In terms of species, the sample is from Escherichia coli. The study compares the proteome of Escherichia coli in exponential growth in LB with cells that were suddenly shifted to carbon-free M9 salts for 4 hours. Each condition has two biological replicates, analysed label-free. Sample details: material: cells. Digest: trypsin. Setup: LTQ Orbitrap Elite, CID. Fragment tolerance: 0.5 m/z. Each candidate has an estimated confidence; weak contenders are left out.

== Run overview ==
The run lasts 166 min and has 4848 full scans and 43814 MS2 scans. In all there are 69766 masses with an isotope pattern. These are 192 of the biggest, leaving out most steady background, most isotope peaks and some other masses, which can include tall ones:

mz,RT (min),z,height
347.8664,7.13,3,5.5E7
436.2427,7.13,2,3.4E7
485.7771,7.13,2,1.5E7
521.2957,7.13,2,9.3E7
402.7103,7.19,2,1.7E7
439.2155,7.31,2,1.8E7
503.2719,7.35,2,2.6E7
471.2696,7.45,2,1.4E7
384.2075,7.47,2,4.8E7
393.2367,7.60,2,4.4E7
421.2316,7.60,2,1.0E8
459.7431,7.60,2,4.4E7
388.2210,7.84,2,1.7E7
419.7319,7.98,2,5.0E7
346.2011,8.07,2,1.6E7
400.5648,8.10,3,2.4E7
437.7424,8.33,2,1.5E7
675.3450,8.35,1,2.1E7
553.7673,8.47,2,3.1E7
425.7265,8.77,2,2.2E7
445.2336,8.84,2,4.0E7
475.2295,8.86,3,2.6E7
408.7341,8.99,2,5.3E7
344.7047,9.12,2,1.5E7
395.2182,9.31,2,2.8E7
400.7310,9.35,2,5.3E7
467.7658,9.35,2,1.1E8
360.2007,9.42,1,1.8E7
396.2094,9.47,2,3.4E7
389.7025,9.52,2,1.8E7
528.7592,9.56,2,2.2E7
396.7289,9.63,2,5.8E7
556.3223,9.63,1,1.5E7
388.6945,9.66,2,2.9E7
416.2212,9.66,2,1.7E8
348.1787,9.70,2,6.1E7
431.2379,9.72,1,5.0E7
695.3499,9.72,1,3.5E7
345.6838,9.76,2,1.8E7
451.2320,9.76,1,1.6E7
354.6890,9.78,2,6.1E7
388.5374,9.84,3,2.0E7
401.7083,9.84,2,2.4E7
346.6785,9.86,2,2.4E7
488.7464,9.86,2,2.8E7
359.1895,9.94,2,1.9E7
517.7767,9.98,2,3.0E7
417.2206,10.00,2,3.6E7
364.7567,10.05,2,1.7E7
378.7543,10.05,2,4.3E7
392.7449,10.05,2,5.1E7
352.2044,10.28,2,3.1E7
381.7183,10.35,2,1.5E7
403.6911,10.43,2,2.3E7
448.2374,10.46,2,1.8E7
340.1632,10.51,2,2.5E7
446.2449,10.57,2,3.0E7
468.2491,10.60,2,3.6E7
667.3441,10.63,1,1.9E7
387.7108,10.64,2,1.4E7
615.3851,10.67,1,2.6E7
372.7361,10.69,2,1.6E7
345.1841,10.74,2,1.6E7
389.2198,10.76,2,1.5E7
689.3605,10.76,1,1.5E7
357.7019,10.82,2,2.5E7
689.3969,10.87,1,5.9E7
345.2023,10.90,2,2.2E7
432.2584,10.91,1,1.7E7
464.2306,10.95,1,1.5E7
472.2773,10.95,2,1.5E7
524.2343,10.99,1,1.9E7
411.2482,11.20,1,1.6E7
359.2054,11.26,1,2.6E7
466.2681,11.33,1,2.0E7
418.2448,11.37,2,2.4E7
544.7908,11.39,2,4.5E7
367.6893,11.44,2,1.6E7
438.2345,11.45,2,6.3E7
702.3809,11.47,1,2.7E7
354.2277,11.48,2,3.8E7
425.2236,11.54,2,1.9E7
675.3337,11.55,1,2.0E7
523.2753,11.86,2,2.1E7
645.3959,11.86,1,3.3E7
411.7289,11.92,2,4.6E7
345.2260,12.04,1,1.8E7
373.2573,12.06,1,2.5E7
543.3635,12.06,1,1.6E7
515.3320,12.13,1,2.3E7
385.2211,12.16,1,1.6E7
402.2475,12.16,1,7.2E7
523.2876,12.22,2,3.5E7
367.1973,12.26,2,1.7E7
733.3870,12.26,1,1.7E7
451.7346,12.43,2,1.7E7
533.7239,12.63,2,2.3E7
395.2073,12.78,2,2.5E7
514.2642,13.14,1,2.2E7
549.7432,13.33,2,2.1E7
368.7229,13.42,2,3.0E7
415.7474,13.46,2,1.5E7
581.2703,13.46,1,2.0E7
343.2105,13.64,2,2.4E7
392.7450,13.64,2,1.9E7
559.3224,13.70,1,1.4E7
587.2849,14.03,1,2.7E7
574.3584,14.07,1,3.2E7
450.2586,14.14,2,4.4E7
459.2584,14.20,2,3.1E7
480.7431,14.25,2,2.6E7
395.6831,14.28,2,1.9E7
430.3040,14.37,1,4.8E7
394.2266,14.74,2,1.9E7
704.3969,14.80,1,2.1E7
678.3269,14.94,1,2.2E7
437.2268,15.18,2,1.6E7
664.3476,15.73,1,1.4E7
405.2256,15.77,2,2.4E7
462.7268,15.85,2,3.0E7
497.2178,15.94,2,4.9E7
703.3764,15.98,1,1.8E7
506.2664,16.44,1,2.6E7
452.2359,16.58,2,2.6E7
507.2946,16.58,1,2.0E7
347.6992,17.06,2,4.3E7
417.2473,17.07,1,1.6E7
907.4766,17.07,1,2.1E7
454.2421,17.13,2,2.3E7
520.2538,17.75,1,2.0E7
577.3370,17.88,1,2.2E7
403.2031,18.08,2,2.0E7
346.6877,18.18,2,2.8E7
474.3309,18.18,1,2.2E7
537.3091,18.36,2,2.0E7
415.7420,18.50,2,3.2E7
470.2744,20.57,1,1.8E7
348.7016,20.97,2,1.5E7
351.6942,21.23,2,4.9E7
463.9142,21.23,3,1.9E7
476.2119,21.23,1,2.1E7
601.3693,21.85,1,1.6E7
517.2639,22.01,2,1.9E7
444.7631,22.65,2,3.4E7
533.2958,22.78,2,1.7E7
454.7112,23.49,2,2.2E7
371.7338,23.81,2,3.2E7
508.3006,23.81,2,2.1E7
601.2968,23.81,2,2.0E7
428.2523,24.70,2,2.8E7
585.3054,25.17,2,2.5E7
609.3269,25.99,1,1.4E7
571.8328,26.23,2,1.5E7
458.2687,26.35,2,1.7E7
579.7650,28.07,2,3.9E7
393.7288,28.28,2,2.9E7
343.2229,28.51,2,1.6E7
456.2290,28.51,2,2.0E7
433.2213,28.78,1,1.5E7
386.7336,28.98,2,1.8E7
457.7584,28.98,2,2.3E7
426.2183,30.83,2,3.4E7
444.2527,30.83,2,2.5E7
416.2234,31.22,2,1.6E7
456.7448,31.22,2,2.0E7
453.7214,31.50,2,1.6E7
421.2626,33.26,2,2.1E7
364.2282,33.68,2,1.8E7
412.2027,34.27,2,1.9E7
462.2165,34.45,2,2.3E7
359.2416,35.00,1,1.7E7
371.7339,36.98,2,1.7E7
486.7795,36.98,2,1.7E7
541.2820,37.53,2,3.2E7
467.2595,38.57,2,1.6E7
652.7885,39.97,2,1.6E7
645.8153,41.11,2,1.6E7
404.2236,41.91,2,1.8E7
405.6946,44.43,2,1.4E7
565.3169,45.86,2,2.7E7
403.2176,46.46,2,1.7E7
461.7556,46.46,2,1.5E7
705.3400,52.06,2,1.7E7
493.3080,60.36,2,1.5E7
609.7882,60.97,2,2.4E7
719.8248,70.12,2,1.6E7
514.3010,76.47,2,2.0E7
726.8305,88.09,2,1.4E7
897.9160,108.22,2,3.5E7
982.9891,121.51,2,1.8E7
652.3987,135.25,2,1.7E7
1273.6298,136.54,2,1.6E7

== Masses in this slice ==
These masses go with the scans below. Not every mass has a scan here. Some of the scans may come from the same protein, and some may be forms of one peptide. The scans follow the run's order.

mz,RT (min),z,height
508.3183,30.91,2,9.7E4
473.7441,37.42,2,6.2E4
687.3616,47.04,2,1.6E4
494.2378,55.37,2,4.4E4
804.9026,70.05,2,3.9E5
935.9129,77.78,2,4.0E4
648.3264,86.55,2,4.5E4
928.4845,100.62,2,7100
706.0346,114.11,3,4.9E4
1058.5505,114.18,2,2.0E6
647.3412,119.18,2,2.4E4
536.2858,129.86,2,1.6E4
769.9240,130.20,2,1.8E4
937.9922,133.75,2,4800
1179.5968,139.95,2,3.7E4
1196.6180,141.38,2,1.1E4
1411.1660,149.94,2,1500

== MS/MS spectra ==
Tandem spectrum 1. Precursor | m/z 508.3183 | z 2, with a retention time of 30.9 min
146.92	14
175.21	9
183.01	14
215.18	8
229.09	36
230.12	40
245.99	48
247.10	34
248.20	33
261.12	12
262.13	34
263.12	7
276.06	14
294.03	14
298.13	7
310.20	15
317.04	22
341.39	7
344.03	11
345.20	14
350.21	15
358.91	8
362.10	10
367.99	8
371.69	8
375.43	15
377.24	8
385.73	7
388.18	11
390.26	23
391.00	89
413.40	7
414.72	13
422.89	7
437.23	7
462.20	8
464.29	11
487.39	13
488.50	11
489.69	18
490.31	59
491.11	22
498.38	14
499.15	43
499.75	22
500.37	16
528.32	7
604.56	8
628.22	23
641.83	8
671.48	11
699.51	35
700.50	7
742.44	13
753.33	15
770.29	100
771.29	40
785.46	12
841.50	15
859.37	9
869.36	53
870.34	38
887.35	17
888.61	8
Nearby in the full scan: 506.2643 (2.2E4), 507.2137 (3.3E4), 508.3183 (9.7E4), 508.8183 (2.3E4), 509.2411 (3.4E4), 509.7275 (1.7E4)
Ranked matches: {"RTGTVLAAVK": "high, 98%"}
Protein: tRNA-modifying protein YgfZ (ygfZ, P0ADE8)
Marked peaks: b8 = 770.29, b9 = 869.36, y2 = 245.99, p-H2O^2 = 499.15, b8 iso1 = 771.29, a2 = 230.12, b9 iso1 = 870.34, b6 = 628.22, y3 = 317.04, b7^2 = 350.21, b8-NH3 = 753.33, y1 = 146.92, y4 = 388.18, y9 = 859.37, b3-NH3 = 298.13, b8^2 = 385.73

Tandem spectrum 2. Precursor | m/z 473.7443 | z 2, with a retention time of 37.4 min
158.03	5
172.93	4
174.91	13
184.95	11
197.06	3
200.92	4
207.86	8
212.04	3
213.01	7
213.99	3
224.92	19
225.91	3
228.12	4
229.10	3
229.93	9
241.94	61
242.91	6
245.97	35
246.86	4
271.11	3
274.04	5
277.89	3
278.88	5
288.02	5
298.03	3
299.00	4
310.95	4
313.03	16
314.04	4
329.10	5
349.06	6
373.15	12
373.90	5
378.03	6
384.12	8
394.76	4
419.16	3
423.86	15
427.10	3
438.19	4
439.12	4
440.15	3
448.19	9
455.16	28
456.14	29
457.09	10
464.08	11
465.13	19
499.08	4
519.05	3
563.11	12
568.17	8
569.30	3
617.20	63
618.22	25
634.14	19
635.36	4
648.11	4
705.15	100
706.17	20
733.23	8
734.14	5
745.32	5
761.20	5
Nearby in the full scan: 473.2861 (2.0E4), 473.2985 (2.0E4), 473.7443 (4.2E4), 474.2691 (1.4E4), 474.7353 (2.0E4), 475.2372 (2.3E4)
Ranked matches: {"LQAADVACR": "high, 99%"}
Protein: Glutamate 5-kinase (proB, P0A7B7)
Marked peaks: y7 = 705.15, b2 = 241.94, y7 iso1 = 706.17, b2-NH3 = 224.92, y6 = 634.14, b3 = 313.03, y1 = 174.91, y5 = 563.11, y4 = 448.19, b4 = 384.12, y3 = 349.06, y1-NH3 = 158.03, b5 = 499.08, y2 = 277.89

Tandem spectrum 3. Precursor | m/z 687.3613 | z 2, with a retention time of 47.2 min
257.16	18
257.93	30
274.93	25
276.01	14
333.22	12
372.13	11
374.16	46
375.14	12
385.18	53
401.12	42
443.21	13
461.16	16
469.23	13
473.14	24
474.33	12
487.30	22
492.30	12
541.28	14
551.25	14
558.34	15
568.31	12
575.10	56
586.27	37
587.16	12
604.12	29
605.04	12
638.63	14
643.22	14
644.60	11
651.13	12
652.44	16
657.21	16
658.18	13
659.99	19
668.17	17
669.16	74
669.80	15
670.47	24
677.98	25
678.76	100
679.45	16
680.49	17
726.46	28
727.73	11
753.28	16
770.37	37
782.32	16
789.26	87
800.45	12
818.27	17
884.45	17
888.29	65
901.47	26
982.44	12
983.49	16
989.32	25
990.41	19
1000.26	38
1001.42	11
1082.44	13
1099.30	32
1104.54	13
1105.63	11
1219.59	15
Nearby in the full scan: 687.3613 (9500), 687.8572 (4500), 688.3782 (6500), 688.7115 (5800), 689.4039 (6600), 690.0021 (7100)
Ranked matches: {"[Delta:H(2)C(2)]-KDDGNTIMVVQK": "medium, 70%", "something unlisted": "very low, 30%"}
Protein: Outer membrane lipoprotein SlyB (slyB, P0A906), if the peptide is right
Marked peaks: b3 = 385.18, y3 = 374.16, b9 = 1000.26, y5-H2O = 586.27, b7 = 770.37, b10 = 1099.30, y5 = 604.12, y9 = 989.32, y2 = 274.93, y4 = 473.14, y9 iso1 = 990.41, y7 = 818.27, b6 = 657.21, y11 = 1219.59, b10-NH3 = 1082.44, y10 = 1104.54, y5-H2O iso1 = 587.16, y5 iso1 = 605.04, y3 iso1 = 375.14, b9 iso1 = 1001.42, y10 iso1 = 1105.63

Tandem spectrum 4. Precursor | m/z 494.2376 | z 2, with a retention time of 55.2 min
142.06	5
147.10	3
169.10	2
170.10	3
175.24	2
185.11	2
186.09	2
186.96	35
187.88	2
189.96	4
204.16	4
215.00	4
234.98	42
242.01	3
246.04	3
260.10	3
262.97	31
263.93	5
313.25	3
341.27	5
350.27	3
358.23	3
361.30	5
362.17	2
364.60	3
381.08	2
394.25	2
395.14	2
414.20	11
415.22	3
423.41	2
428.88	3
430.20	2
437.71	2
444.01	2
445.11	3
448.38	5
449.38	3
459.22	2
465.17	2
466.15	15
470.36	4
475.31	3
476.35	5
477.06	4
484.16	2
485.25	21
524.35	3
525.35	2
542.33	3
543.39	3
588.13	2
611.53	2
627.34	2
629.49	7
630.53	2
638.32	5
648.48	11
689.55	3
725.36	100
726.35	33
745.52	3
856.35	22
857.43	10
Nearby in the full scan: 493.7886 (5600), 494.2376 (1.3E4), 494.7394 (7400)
Ranked matches: {"MMSNYTLK": "high, 99%"}
Protein: Uncharacterized HTH-type transcriptional regulator YciT (yciT, P76034)
Marked peaks: y6 = 725.36, a2 = 234.98, y6 iso1 = 726.35, b2 = 262.97, y7 = 856.35, p-H2O^2 = 485.25, y7 iso1 = 857.43, y3 = 361.30, y5 = 638.32, y4 = 524.35, y1 = 147.10, y2 = 260.10

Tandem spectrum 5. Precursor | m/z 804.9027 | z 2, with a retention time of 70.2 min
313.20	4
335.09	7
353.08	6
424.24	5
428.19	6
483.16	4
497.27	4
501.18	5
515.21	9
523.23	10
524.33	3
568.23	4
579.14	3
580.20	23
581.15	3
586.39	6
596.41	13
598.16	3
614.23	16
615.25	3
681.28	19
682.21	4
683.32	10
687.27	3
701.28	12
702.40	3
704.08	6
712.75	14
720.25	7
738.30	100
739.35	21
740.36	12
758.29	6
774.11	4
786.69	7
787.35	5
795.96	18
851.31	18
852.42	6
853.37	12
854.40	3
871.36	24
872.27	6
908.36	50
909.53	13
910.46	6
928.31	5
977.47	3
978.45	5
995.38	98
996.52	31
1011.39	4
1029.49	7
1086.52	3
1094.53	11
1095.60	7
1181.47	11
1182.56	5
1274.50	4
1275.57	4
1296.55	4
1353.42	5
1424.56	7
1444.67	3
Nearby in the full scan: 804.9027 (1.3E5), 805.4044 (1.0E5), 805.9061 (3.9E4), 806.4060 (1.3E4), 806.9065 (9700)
Ranked matches: {"AIAGDSVSGLGTGGMSTK": "high, 99%"}
Protein: Glutamate 5-kinase (proB, P0A7B7)
Marked peaks: y8 = 738.30, y11 = 995.38, y10 = 908.36, y11 iso1 = 996.52, b10 = 871.36, y6 = 580.20, y8 iso1 = 739.35, y7 = 681.28, p-H2O^2 = 795.96, y9 = 851.31, b7 = 614.23, y16^2 = 712.75, y10 iso1 = 909.53, b8 = 701.28, b10-H2O = 853.37, y13 = 1181.47, y12 = 1094.53, b8-H2O = 683.32, y5 = 523.23, b6 = 515.21, b12 = 1029.49, y3 = 335.09, y16 = 1424.56, y12 iso1 = 1095.60, y8-H2O = 720.25, y9 iso1 = 852.42, b10 iso1 = 872.27, b9 = 758.29, a7 = 586.39, b5 = 428.19, y13 iso1 = 1182.56, y11-NH3 = 978.45, b11 = 928.31, y7 iso1 = 682.21, b4 = 313.20, b6-H2O = 497.27, y14 = 1296.55, b15 = 1274.50, b12-H2O = 1011.39, b10-H2O iso1 = 854.40, b13 = 1086.52, b7 iso1 = 615.25, y6 iso1 = 581.15, y5 iso1 = 524.33, b8 iso1 = 702.40, y11-H2O = 977.47, b17-H2O = 1444.67

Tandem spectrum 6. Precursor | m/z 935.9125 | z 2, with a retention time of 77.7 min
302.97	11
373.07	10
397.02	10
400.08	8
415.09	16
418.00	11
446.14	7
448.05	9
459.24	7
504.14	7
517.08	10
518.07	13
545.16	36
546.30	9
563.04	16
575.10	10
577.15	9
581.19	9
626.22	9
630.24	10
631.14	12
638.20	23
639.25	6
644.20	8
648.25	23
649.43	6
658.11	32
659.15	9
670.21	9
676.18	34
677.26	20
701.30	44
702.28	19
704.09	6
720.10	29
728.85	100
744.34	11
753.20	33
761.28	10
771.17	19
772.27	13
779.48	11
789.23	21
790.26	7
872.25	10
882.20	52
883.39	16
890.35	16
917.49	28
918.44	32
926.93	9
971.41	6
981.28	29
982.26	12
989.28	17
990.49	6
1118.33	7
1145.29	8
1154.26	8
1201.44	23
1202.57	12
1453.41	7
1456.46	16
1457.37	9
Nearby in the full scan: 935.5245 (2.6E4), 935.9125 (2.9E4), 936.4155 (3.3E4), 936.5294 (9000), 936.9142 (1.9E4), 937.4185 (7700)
Ranked matches: {"[Gln->pyro-Glu]-QTTTPGTGYVEDGYDQR": "high, 99%"}
Protein: Vitamin B12 transporter BtuB (btuB, P06129)
Marked peaks: y13^2 = 728.85, y7 = 882.20, y6 = 753.20, y8 = 981.28, y10 = 1201.44, y5 = 638.20, b10 = 989.28, y13 = 1456.46, b9 = 890.35, y7 iso1 = 883.39, b4 = 415.09, y8 iso1 = 982.26, y10 iso1 = 1202.57, y3 = 418.00, y2 = 302.97, y14^2 = 779.48, b4-H2O = 397.02, b9-H2O = 872.25, y4 = 581.19, p-H2O^2 = 926.93, y13 iso1 = 1457.37, b7 = 670.21, y3-H2O = 400.08, b14 = 1453.41, b11 = 1118.33, b10-H2O = 971.41, y5 iso1 = 639.25

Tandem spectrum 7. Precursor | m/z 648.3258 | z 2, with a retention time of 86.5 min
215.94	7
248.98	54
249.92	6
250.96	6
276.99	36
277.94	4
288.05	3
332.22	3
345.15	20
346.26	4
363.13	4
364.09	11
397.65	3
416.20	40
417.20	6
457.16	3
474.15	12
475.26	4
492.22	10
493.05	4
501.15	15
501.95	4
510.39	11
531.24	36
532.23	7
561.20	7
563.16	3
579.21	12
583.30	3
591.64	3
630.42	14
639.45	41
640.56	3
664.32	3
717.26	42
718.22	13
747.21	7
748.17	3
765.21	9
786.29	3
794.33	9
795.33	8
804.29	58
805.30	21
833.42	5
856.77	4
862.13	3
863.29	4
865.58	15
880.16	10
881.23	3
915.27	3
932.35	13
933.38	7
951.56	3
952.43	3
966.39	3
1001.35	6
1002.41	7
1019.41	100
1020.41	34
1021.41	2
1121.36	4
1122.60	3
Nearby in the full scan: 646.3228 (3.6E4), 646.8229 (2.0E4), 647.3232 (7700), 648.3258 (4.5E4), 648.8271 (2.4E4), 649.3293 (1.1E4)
Ranked matches: {"LYSQSWDAGLR": "high, 99%"}
Protein: Vitamin B12 transporter BtuB (btuB, P06129)
Marked peaks: y9 = 1019.41, y7 = 804.29, a2 = 248.98, y6 = 717.26, p-H2O^2 = 639.45, y4 = 416.20, b2 = 276.99, y5 = 531.24, y9 iso1 = 1020.41, y7 iso1 = 805.30, y3 = 345.15, y9-H2O^2 = 501.15, y6 iso1 = 718.22, y8 = 932.35, b4-H2O = 474.15, b5 = 579.21, y9^2 = 510.39, b3 = 364.09, b7 = 880.16, b4 = 492.22, b6 = 765.21, b5-H2O = 561.20, y9-NH3 = 1002.41, y5 iso1 = 532.23, b6-H2O = 747.21, y9-H2O = 1001.35, y4 iso1 = 417.20, b10 = 1121.36, b4 iso1 = 493.05, b7-NH3 = 863.29, y2 = 288.05, y7-H2O = 786.29, b7 iso1 = 881.23, y10^2 = 591.64, y8-NH3 = 915.27

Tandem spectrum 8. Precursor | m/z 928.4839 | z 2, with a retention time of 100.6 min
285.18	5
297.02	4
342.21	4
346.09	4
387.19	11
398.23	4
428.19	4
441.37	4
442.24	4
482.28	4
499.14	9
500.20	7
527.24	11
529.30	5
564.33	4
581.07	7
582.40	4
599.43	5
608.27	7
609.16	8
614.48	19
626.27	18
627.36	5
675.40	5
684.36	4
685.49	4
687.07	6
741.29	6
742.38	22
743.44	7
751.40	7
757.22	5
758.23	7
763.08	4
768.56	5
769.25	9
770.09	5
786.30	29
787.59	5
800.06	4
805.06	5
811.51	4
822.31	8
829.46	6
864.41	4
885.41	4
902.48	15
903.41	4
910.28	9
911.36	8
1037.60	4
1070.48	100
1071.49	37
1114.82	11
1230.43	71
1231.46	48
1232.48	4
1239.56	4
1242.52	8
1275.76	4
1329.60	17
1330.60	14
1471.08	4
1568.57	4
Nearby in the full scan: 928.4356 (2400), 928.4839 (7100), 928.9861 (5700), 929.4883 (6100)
Ranked matches: {"VLEGQVC[Carbamidomethyl]PAC[Carbamidomethyl]GANLVLR": "high, 99%"}
Protein: Uncharacterized protein YrdD (yrdD, P45771)
Marked peaks: y10 = 1070.48, y11 = 1230.43, y11 iso1 = 1231.46, y10 iso1 = 1071.49, b7 = 786.30, y7 = 742.38, y5 = 614.48, b6 = 626.27, y12 = 1329.60, y8 = 902.48, y12 iso1 = 1330.60, b5 = 527.24, y3 = 387.19, b7-NH3 = 769.25, a5 = 499.14, b6-NH3 = 609.16, b12 = 1242.52, y15^2 = 822.31, b6-H2O = 608.27, y7 iso1 = 743.44, b6 iso1 = 627.36, b7-NH3 iso1 = 770.09, y8 iso1 = 903.41, y4-H2O = 482.28, y8-NH3 = 885.41, b15 = 1568.57, b3 = 342.21

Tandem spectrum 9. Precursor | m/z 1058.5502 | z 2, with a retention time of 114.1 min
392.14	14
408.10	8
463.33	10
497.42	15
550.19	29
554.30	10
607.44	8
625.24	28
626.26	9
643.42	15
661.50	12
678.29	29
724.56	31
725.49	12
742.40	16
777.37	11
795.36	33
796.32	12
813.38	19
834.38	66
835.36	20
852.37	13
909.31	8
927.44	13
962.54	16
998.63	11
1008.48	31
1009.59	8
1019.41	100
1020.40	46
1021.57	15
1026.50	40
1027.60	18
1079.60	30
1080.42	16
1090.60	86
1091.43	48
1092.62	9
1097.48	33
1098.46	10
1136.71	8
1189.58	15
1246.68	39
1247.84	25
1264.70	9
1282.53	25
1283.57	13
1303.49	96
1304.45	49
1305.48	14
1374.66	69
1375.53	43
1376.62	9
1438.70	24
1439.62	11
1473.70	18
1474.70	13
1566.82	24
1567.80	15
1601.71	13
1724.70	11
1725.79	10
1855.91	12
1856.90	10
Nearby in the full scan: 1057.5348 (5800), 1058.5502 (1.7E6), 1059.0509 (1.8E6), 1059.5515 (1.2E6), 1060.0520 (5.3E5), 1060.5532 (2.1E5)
Ranked matches: {"SLATAAGAVAGGVAGQGVQSAMNK": "high, 99%"}
Protein: Outer membrane lipoprotein SlyB (slyB, P0A906)
Marked peaks: y10 = 1019.41, y14 = 1303.49, y11 = 1090.60, y15 = 1374.66, y8 = 834.38, y14 iso1 = 1304.45, y11 iso1 = 1091.43, y10 iso1 = 1020.40, y15 iso1 = 1375.53, b13 = 1026.50, y13 = 1246.68, b14 = 1097.48, b10-H2O = 795.36, b13-H2O = 1008.48, b14-H2O = 1079.60, y5 = 550.19, y6 = 678.29, b8-H2O = 625.24, b16 = 1282.53, y13 iso1 = 1247.84, b19 = 1566.82, b18 = 1438.70, y8 iso1 = 835.36, b10 = 813.38, y16 = 1473.70, b13 iso1 = 1027.60, b9 = 742.40, y9 = 962.54, b14-H2O iso1 = 1080.42, b19 iso1 = 1567.80, y12 = 1189.58, b8 or y14-H2O^2 = 643.42, y3 = 392.14, b12 = 927.44, y18 = 1601.71, y16 iso1 = 1474.70, b11-H2O = 852.37, b16 iso1 = 1283.57, b10-H2O iso1 = 796.32, b22 = 1855.91, y7 = 777.37, b18 iso1 = 1439.62, b21 = 1724.70, b7-H2O = 554.30, b14 iso1 = 1098.46, b22 iso1 = 1856.90, b8-H2O iso1 = 626.26, b16-H2O = 1264.70, b13-H2O iso1 = 1009.59

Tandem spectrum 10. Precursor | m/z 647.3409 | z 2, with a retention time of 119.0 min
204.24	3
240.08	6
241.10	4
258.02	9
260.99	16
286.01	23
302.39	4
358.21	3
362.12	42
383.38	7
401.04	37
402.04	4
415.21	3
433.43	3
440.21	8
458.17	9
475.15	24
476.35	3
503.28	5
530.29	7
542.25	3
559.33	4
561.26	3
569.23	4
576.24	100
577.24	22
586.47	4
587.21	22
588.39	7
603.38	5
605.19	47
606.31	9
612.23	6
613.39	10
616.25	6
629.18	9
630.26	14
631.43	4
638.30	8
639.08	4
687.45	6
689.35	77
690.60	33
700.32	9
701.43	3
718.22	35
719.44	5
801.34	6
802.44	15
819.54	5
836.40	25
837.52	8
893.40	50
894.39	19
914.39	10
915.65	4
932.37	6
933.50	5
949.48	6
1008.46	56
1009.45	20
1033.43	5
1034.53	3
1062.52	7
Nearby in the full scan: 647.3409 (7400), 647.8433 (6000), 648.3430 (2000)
Ranked matches: {"DGLDGFITITGGK": "high, 99%"}
Protein: Anaerobic glycerol-3-phosphate dehydrogenase subunit A (glpA, P0A9C1)
Marked peaks: y6 = 576.24, y7 = 689.35, y10 = 1008.46, y9 = 893.40, b6 = 605.19, y4 = 362.12, b4 = 401.04, b7 = 718.22, y8 = 836.40, y5 = 475.15, b3 = 286.01, y6 iso1 = 577.24, b6-H2O = 587.21, y10 iso1 = 1009.45, y9 iso1 = 894.39, y3 = 260.99, b9-H2O = 914.39, a3 = 258.02, b7-H2O = 700.32, b6 iso1 = 606.31, b5 or y5-NH3 = 458.17, b5-H2O = 440.21, p-H2O^2 = 638.30, y8 iso1 = 837.52, a11 = 1062.52, b6-H2O iso1 = 588.39, b8-H2O = 801.34, b9 = 932.37, b10 = 1033.43, b4 iso1 = 402.04, y11^2 = 561.26, b10 iso1 = 1034.53, b7-H2O iso1 = 701.43

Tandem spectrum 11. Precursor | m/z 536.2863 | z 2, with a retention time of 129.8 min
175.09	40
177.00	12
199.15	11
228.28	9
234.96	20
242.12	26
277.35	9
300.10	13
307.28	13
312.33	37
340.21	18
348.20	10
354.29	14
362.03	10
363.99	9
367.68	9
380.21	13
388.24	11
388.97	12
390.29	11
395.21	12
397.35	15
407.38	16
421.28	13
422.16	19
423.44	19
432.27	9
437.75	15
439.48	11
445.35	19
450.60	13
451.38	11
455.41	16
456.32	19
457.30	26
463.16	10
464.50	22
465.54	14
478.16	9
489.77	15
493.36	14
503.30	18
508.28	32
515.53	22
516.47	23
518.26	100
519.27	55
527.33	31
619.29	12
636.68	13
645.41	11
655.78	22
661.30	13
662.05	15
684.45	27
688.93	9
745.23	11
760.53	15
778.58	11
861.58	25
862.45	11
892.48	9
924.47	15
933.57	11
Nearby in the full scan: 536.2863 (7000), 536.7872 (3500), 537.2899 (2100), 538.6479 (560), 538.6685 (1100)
Ranked matches: unknown

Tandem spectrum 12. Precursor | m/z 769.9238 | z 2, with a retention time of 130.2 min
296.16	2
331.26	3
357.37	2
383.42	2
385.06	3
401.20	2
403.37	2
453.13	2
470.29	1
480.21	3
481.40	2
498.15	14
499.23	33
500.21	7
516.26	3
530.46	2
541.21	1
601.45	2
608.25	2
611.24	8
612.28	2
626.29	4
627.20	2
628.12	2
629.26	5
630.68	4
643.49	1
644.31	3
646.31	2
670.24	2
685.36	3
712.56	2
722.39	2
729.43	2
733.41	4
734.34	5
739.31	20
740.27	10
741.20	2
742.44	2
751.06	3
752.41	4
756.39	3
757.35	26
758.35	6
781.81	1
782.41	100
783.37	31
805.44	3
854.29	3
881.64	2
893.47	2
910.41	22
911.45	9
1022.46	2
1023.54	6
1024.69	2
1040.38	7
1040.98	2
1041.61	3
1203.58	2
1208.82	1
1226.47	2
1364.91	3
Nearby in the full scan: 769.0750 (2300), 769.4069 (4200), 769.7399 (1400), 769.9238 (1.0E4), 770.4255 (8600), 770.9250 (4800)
Ranked matches: {"LSLSDLQPWPAGVR": "high, 99%"}
Protein: L-2-hydroxyglutarate dehydrogenase (lhgD, P37339)
Marked peaks: y7 = 782.41, y5 = 499.23, y7 iso1 = 783.37, b7 = 757.35, y8 = 910.41, b7-H2O = 739.31, b5-H2O = 498.15, b7-H2O iso1 = 740.27, y8 iso1 = 911.45, b6-H2O = 611.24, b9 = 1040.38, y5 iso1 = 500.21, b7 iso1 = 758.35, b6 = 629.26, b5 = 516.26, y3 = 331.26, y6 = 685.36, b8 = 854.29, b3-H2O = 296.16, a6 = 601.45, b9-H2O = 1022.46, b4 = 401.20

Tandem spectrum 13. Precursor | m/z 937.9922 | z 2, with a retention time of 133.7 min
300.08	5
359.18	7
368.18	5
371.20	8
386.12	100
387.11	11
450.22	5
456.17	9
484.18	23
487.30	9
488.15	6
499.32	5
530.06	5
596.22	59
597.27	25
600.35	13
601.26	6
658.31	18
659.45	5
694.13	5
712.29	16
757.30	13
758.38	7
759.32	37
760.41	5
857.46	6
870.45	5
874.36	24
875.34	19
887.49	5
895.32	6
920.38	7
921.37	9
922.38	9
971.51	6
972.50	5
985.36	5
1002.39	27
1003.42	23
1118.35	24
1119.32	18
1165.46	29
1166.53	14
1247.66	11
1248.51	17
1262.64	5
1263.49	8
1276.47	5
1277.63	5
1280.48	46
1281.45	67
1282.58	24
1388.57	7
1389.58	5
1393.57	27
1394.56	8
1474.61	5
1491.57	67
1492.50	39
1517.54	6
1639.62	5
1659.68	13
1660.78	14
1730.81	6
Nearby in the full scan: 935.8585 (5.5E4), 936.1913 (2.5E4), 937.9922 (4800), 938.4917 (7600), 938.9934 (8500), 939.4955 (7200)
Ranked matches: {"DQVATLEFNDAALQALR": "fairly high, 90%"}
Protein: Replication restart protein PriA (priA, P17888)
Marked peaks: a4 = 386.12, y10 = 1118.35, y10 iso1 = 1119.32, y5 = 600.35, b7 = 757.30, y11 = 1247.66, y4 = 487.30, b7 iso1 = 758.38, b13 = 1388.57, y3 = 359.18, y9 = 971.51, y5 iso1 = 601.26, y8 = 857.46, b8-NH3 = 887.49, b13 iso1 = 1389.58, y9 iso1 = 972.50

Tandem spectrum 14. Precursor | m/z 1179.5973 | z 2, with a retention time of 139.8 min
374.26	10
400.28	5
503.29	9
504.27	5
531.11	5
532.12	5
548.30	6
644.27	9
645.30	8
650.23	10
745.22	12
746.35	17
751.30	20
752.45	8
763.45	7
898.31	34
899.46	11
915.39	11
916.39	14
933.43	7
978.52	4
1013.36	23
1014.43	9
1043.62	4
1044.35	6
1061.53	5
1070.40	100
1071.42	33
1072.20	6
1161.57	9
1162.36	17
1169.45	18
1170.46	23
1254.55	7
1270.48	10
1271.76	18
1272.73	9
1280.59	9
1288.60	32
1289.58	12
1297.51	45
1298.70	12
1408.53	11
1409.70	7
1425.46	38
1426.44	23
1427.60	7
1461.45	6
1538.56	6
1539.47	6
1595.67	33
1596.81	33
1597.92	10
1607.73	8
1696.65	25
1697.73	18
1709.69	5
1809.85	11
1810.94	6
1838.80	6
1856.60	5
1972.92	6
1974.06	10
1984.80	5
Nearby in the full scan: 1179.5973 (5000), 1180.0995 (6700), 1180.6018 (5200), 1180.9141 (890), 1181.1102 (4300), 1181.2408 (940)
Ranked matches: {"NTGIYLTGLQQVGDFTFEGAAR": "high, 99%"}
Protein: Vitamin B12 transporter BtuB (btuB, P06129)
Marked peaks: y10 = 1070.40, y12 = 1297.51, y13 = 1425.46, y8 = 898.31, y15 iso1 = 1596.81, y10 iso1 = 1071.42, y15 = 1595.67, b12 = 1288.60, y16 = 1696.65, y9 = 1013.36, p-H2O^2 = 1170.46, y13 iso1 = 1426.44, y7 = 751.30, y11 = 1169.45, y16 iso1 = 1697.73, b7-NH3 = 746.35, b9-NH3 = 916.39, b7-H2O = 745.22, y12 iso1 = 1298.70, b12 iso1 = 1289.58, y17 = 1809.85, y13-NH3 = 1408.53, b9-H2O = 915.39, y8 iso1 = 899.46, y6 = 650.23, y4 = 374.26, y5 = 503.29, y9 iso1 = 1014.43, y12-NH3 = 1280.59, a11 = 1161.57, b6-H2O = 644.27, y7 iso1 = 752.45, b15 = 1607.73, b7 = 763.45, b9 = 933.43, y13-NH3 iso1 = 1409.70, y17 iso1 = 1810.94, y18 = 1972.92, b10-NH3 = 1044.35, y14 iso1 = 1539.47, b17-NH3 = 1838.80, y14 = 1538.56, b5-NH3 = 532.12, b18 = 1984.80, b10 = 1061.53, b5-H2O = 531.11

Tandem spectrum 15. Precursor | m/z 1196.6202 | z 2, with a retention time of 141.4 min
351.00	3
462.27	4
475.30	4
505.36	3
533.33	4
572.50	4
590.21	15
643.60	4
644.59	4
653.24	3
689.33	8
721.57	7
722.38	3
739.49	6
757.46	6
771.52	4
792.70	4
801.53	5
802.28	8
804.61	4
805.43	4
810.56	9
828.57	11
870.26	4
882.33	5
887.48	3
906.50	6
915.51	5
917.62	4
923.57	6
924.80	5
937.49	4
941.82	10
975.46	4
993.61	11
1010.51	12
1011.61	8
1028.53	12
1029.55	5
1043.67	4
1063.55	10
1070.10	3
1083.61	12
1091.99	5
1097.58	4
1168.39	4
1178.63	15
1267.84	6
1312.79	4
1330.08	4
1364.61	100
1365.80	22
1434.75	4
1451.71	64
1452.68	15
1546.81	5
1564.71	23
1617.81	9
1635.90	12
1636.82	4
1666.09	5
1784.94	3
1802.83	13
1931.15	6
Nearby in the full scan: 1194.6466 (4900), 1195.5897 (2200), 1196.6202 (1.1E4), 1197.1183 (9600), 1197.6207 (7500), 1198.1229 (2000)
Ranked matches: {"NIETADLALSPGFNFLVGANGSGK": "high, 99%"}
Protein: DNA replication and repair protein RecF (recF, P0A7H2)
Marked peaks: y14 = 1364.61, y15 = 1451.71, y16 = 1564.71, y14 iso1 = 1365.80, y15 iso1 = 1452.68, y7 = 590.21, b17 = 1802.83, y17 = 1635.90, b10 = 1028.53, b10-H2O = 1010.51, b8 = 828.57, y11 = 1063.55, y17-H2O = 1617.81, b8-H2O = 810.56, y8 = 689.33, y9 = 802.28, b9-H2O = 923.57, b7 = 757.46, b19 = 1931.15, b7-H2O = 739.49, y16-H2O = 1546.81, b10 iso1 = 1029.55, y5 = 462.27, y15-NH3 = 1434.75, b13-NH3 = 1312.79, y17 iso1 = 1636.82, a11 = 1097.58, y6 = 533.33, b17-H2O = 1784.94

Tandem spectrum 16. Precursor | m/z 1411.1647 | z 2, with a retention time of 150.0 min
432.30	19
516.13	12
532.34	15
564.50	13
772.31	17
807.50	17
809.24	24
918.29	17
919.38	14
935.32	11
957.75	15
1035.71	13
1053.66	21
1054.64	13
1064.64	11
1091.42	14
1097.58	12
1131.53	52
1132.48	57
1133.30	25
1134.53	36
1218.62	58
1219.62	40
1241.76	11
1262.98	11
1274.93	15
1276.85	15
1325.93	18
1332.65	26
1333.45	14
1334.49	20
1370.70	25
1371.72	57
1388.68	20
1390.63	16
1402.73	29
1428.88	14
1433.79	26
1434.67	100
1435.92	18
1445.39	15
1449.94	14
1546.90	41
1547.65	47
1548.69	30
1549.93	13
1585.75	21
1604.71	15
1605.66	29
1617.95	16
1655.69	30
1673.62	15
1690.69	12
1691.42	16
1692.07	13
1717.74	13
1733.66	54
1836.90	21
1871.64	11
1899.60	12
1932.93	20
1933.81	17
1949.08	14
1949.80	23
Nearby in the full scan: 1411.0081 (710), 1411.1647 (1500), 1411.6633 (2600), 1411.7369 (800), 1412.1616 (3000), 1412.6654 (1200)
Ranked matches: {"MLDTADLLDTWLTNSPVQMEDEQR": "fairly high, 90%"}
Protein: Uncharacterized protein YebG (yebG, P0ACZ1)
Marked peaks: y10 = 1218.62, y9 = 1131.53, y13 = 1546.90, y10 iso1 = 1219.62, y12 = 1433.79, y11 = 1332.65, b12-H2O = 1370.70, b14-H2O = 1585.75, b12 = 1388.68, y3 = 432.30, y6 = 807.50, b5 = 532.34, y11 iso1 = 1333.45, y16 = 1949.08, y7 = 935.32

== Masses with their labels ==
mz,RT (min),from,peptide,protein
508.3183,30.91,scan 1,RTGTVLAAVK,ygfZ
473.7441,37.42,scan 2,LQAADVACR,proB
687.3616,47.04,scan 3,[Delta:H(2)C(2)]-KDDGNTIMVVQK (uncertain),"slyB, if the peptide is right"
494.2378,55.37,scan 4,MMSNYTLK,yciT
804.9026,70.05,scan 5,AIAGDSVSGLGTGGMSTK,proB
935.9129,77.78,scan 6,[Gln->pyro-Glu]-QTTTPGTGYVEDGYDQR,btuB
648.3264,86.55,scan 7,LYSQSWDAGLR,btuB
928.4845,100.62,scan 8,VLEGQVC[Carbamidomethyl]PAC[Carbamidomethyl]GANLVLR,yrdD
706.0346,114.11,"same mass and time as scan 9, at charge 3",SLATAAGAVAGGVAGQGVQSAMNK,slyB
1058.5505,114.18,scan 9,SLATAAGAVAGGVAGQGVQSAMNK,slyB
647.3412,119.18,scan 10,DGLDGFITITGGK,glpA
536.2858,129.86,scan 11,unknown,-
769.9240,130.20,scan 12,LSLSDLQPWPAGVR,lhgD
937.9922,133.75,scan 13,DQVATLEFNDAALQALR,priA
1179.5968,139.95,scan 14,NTGIYLTGLQQVGDFTFEGAAR,btuB
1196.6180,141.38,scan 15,NIETADLALSPGFNFLVGANGSGK,recF
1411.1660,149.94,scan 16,MLDTADLLDTWLTNSPVQMEDEQR,yebG

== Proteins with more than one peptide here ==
- Scans 2 and 5: 2 peptides of Glutamate 5-kinase (proB, P0A7B7). These scans cover residues 200-226 of its 367 residues.
- Scans 6, 7 and 14: 3 peptides of Vitamin B12 transporter BtuB (btuB, P06129). These scans cover residues 265-275 and 340-378 of its 614 residues.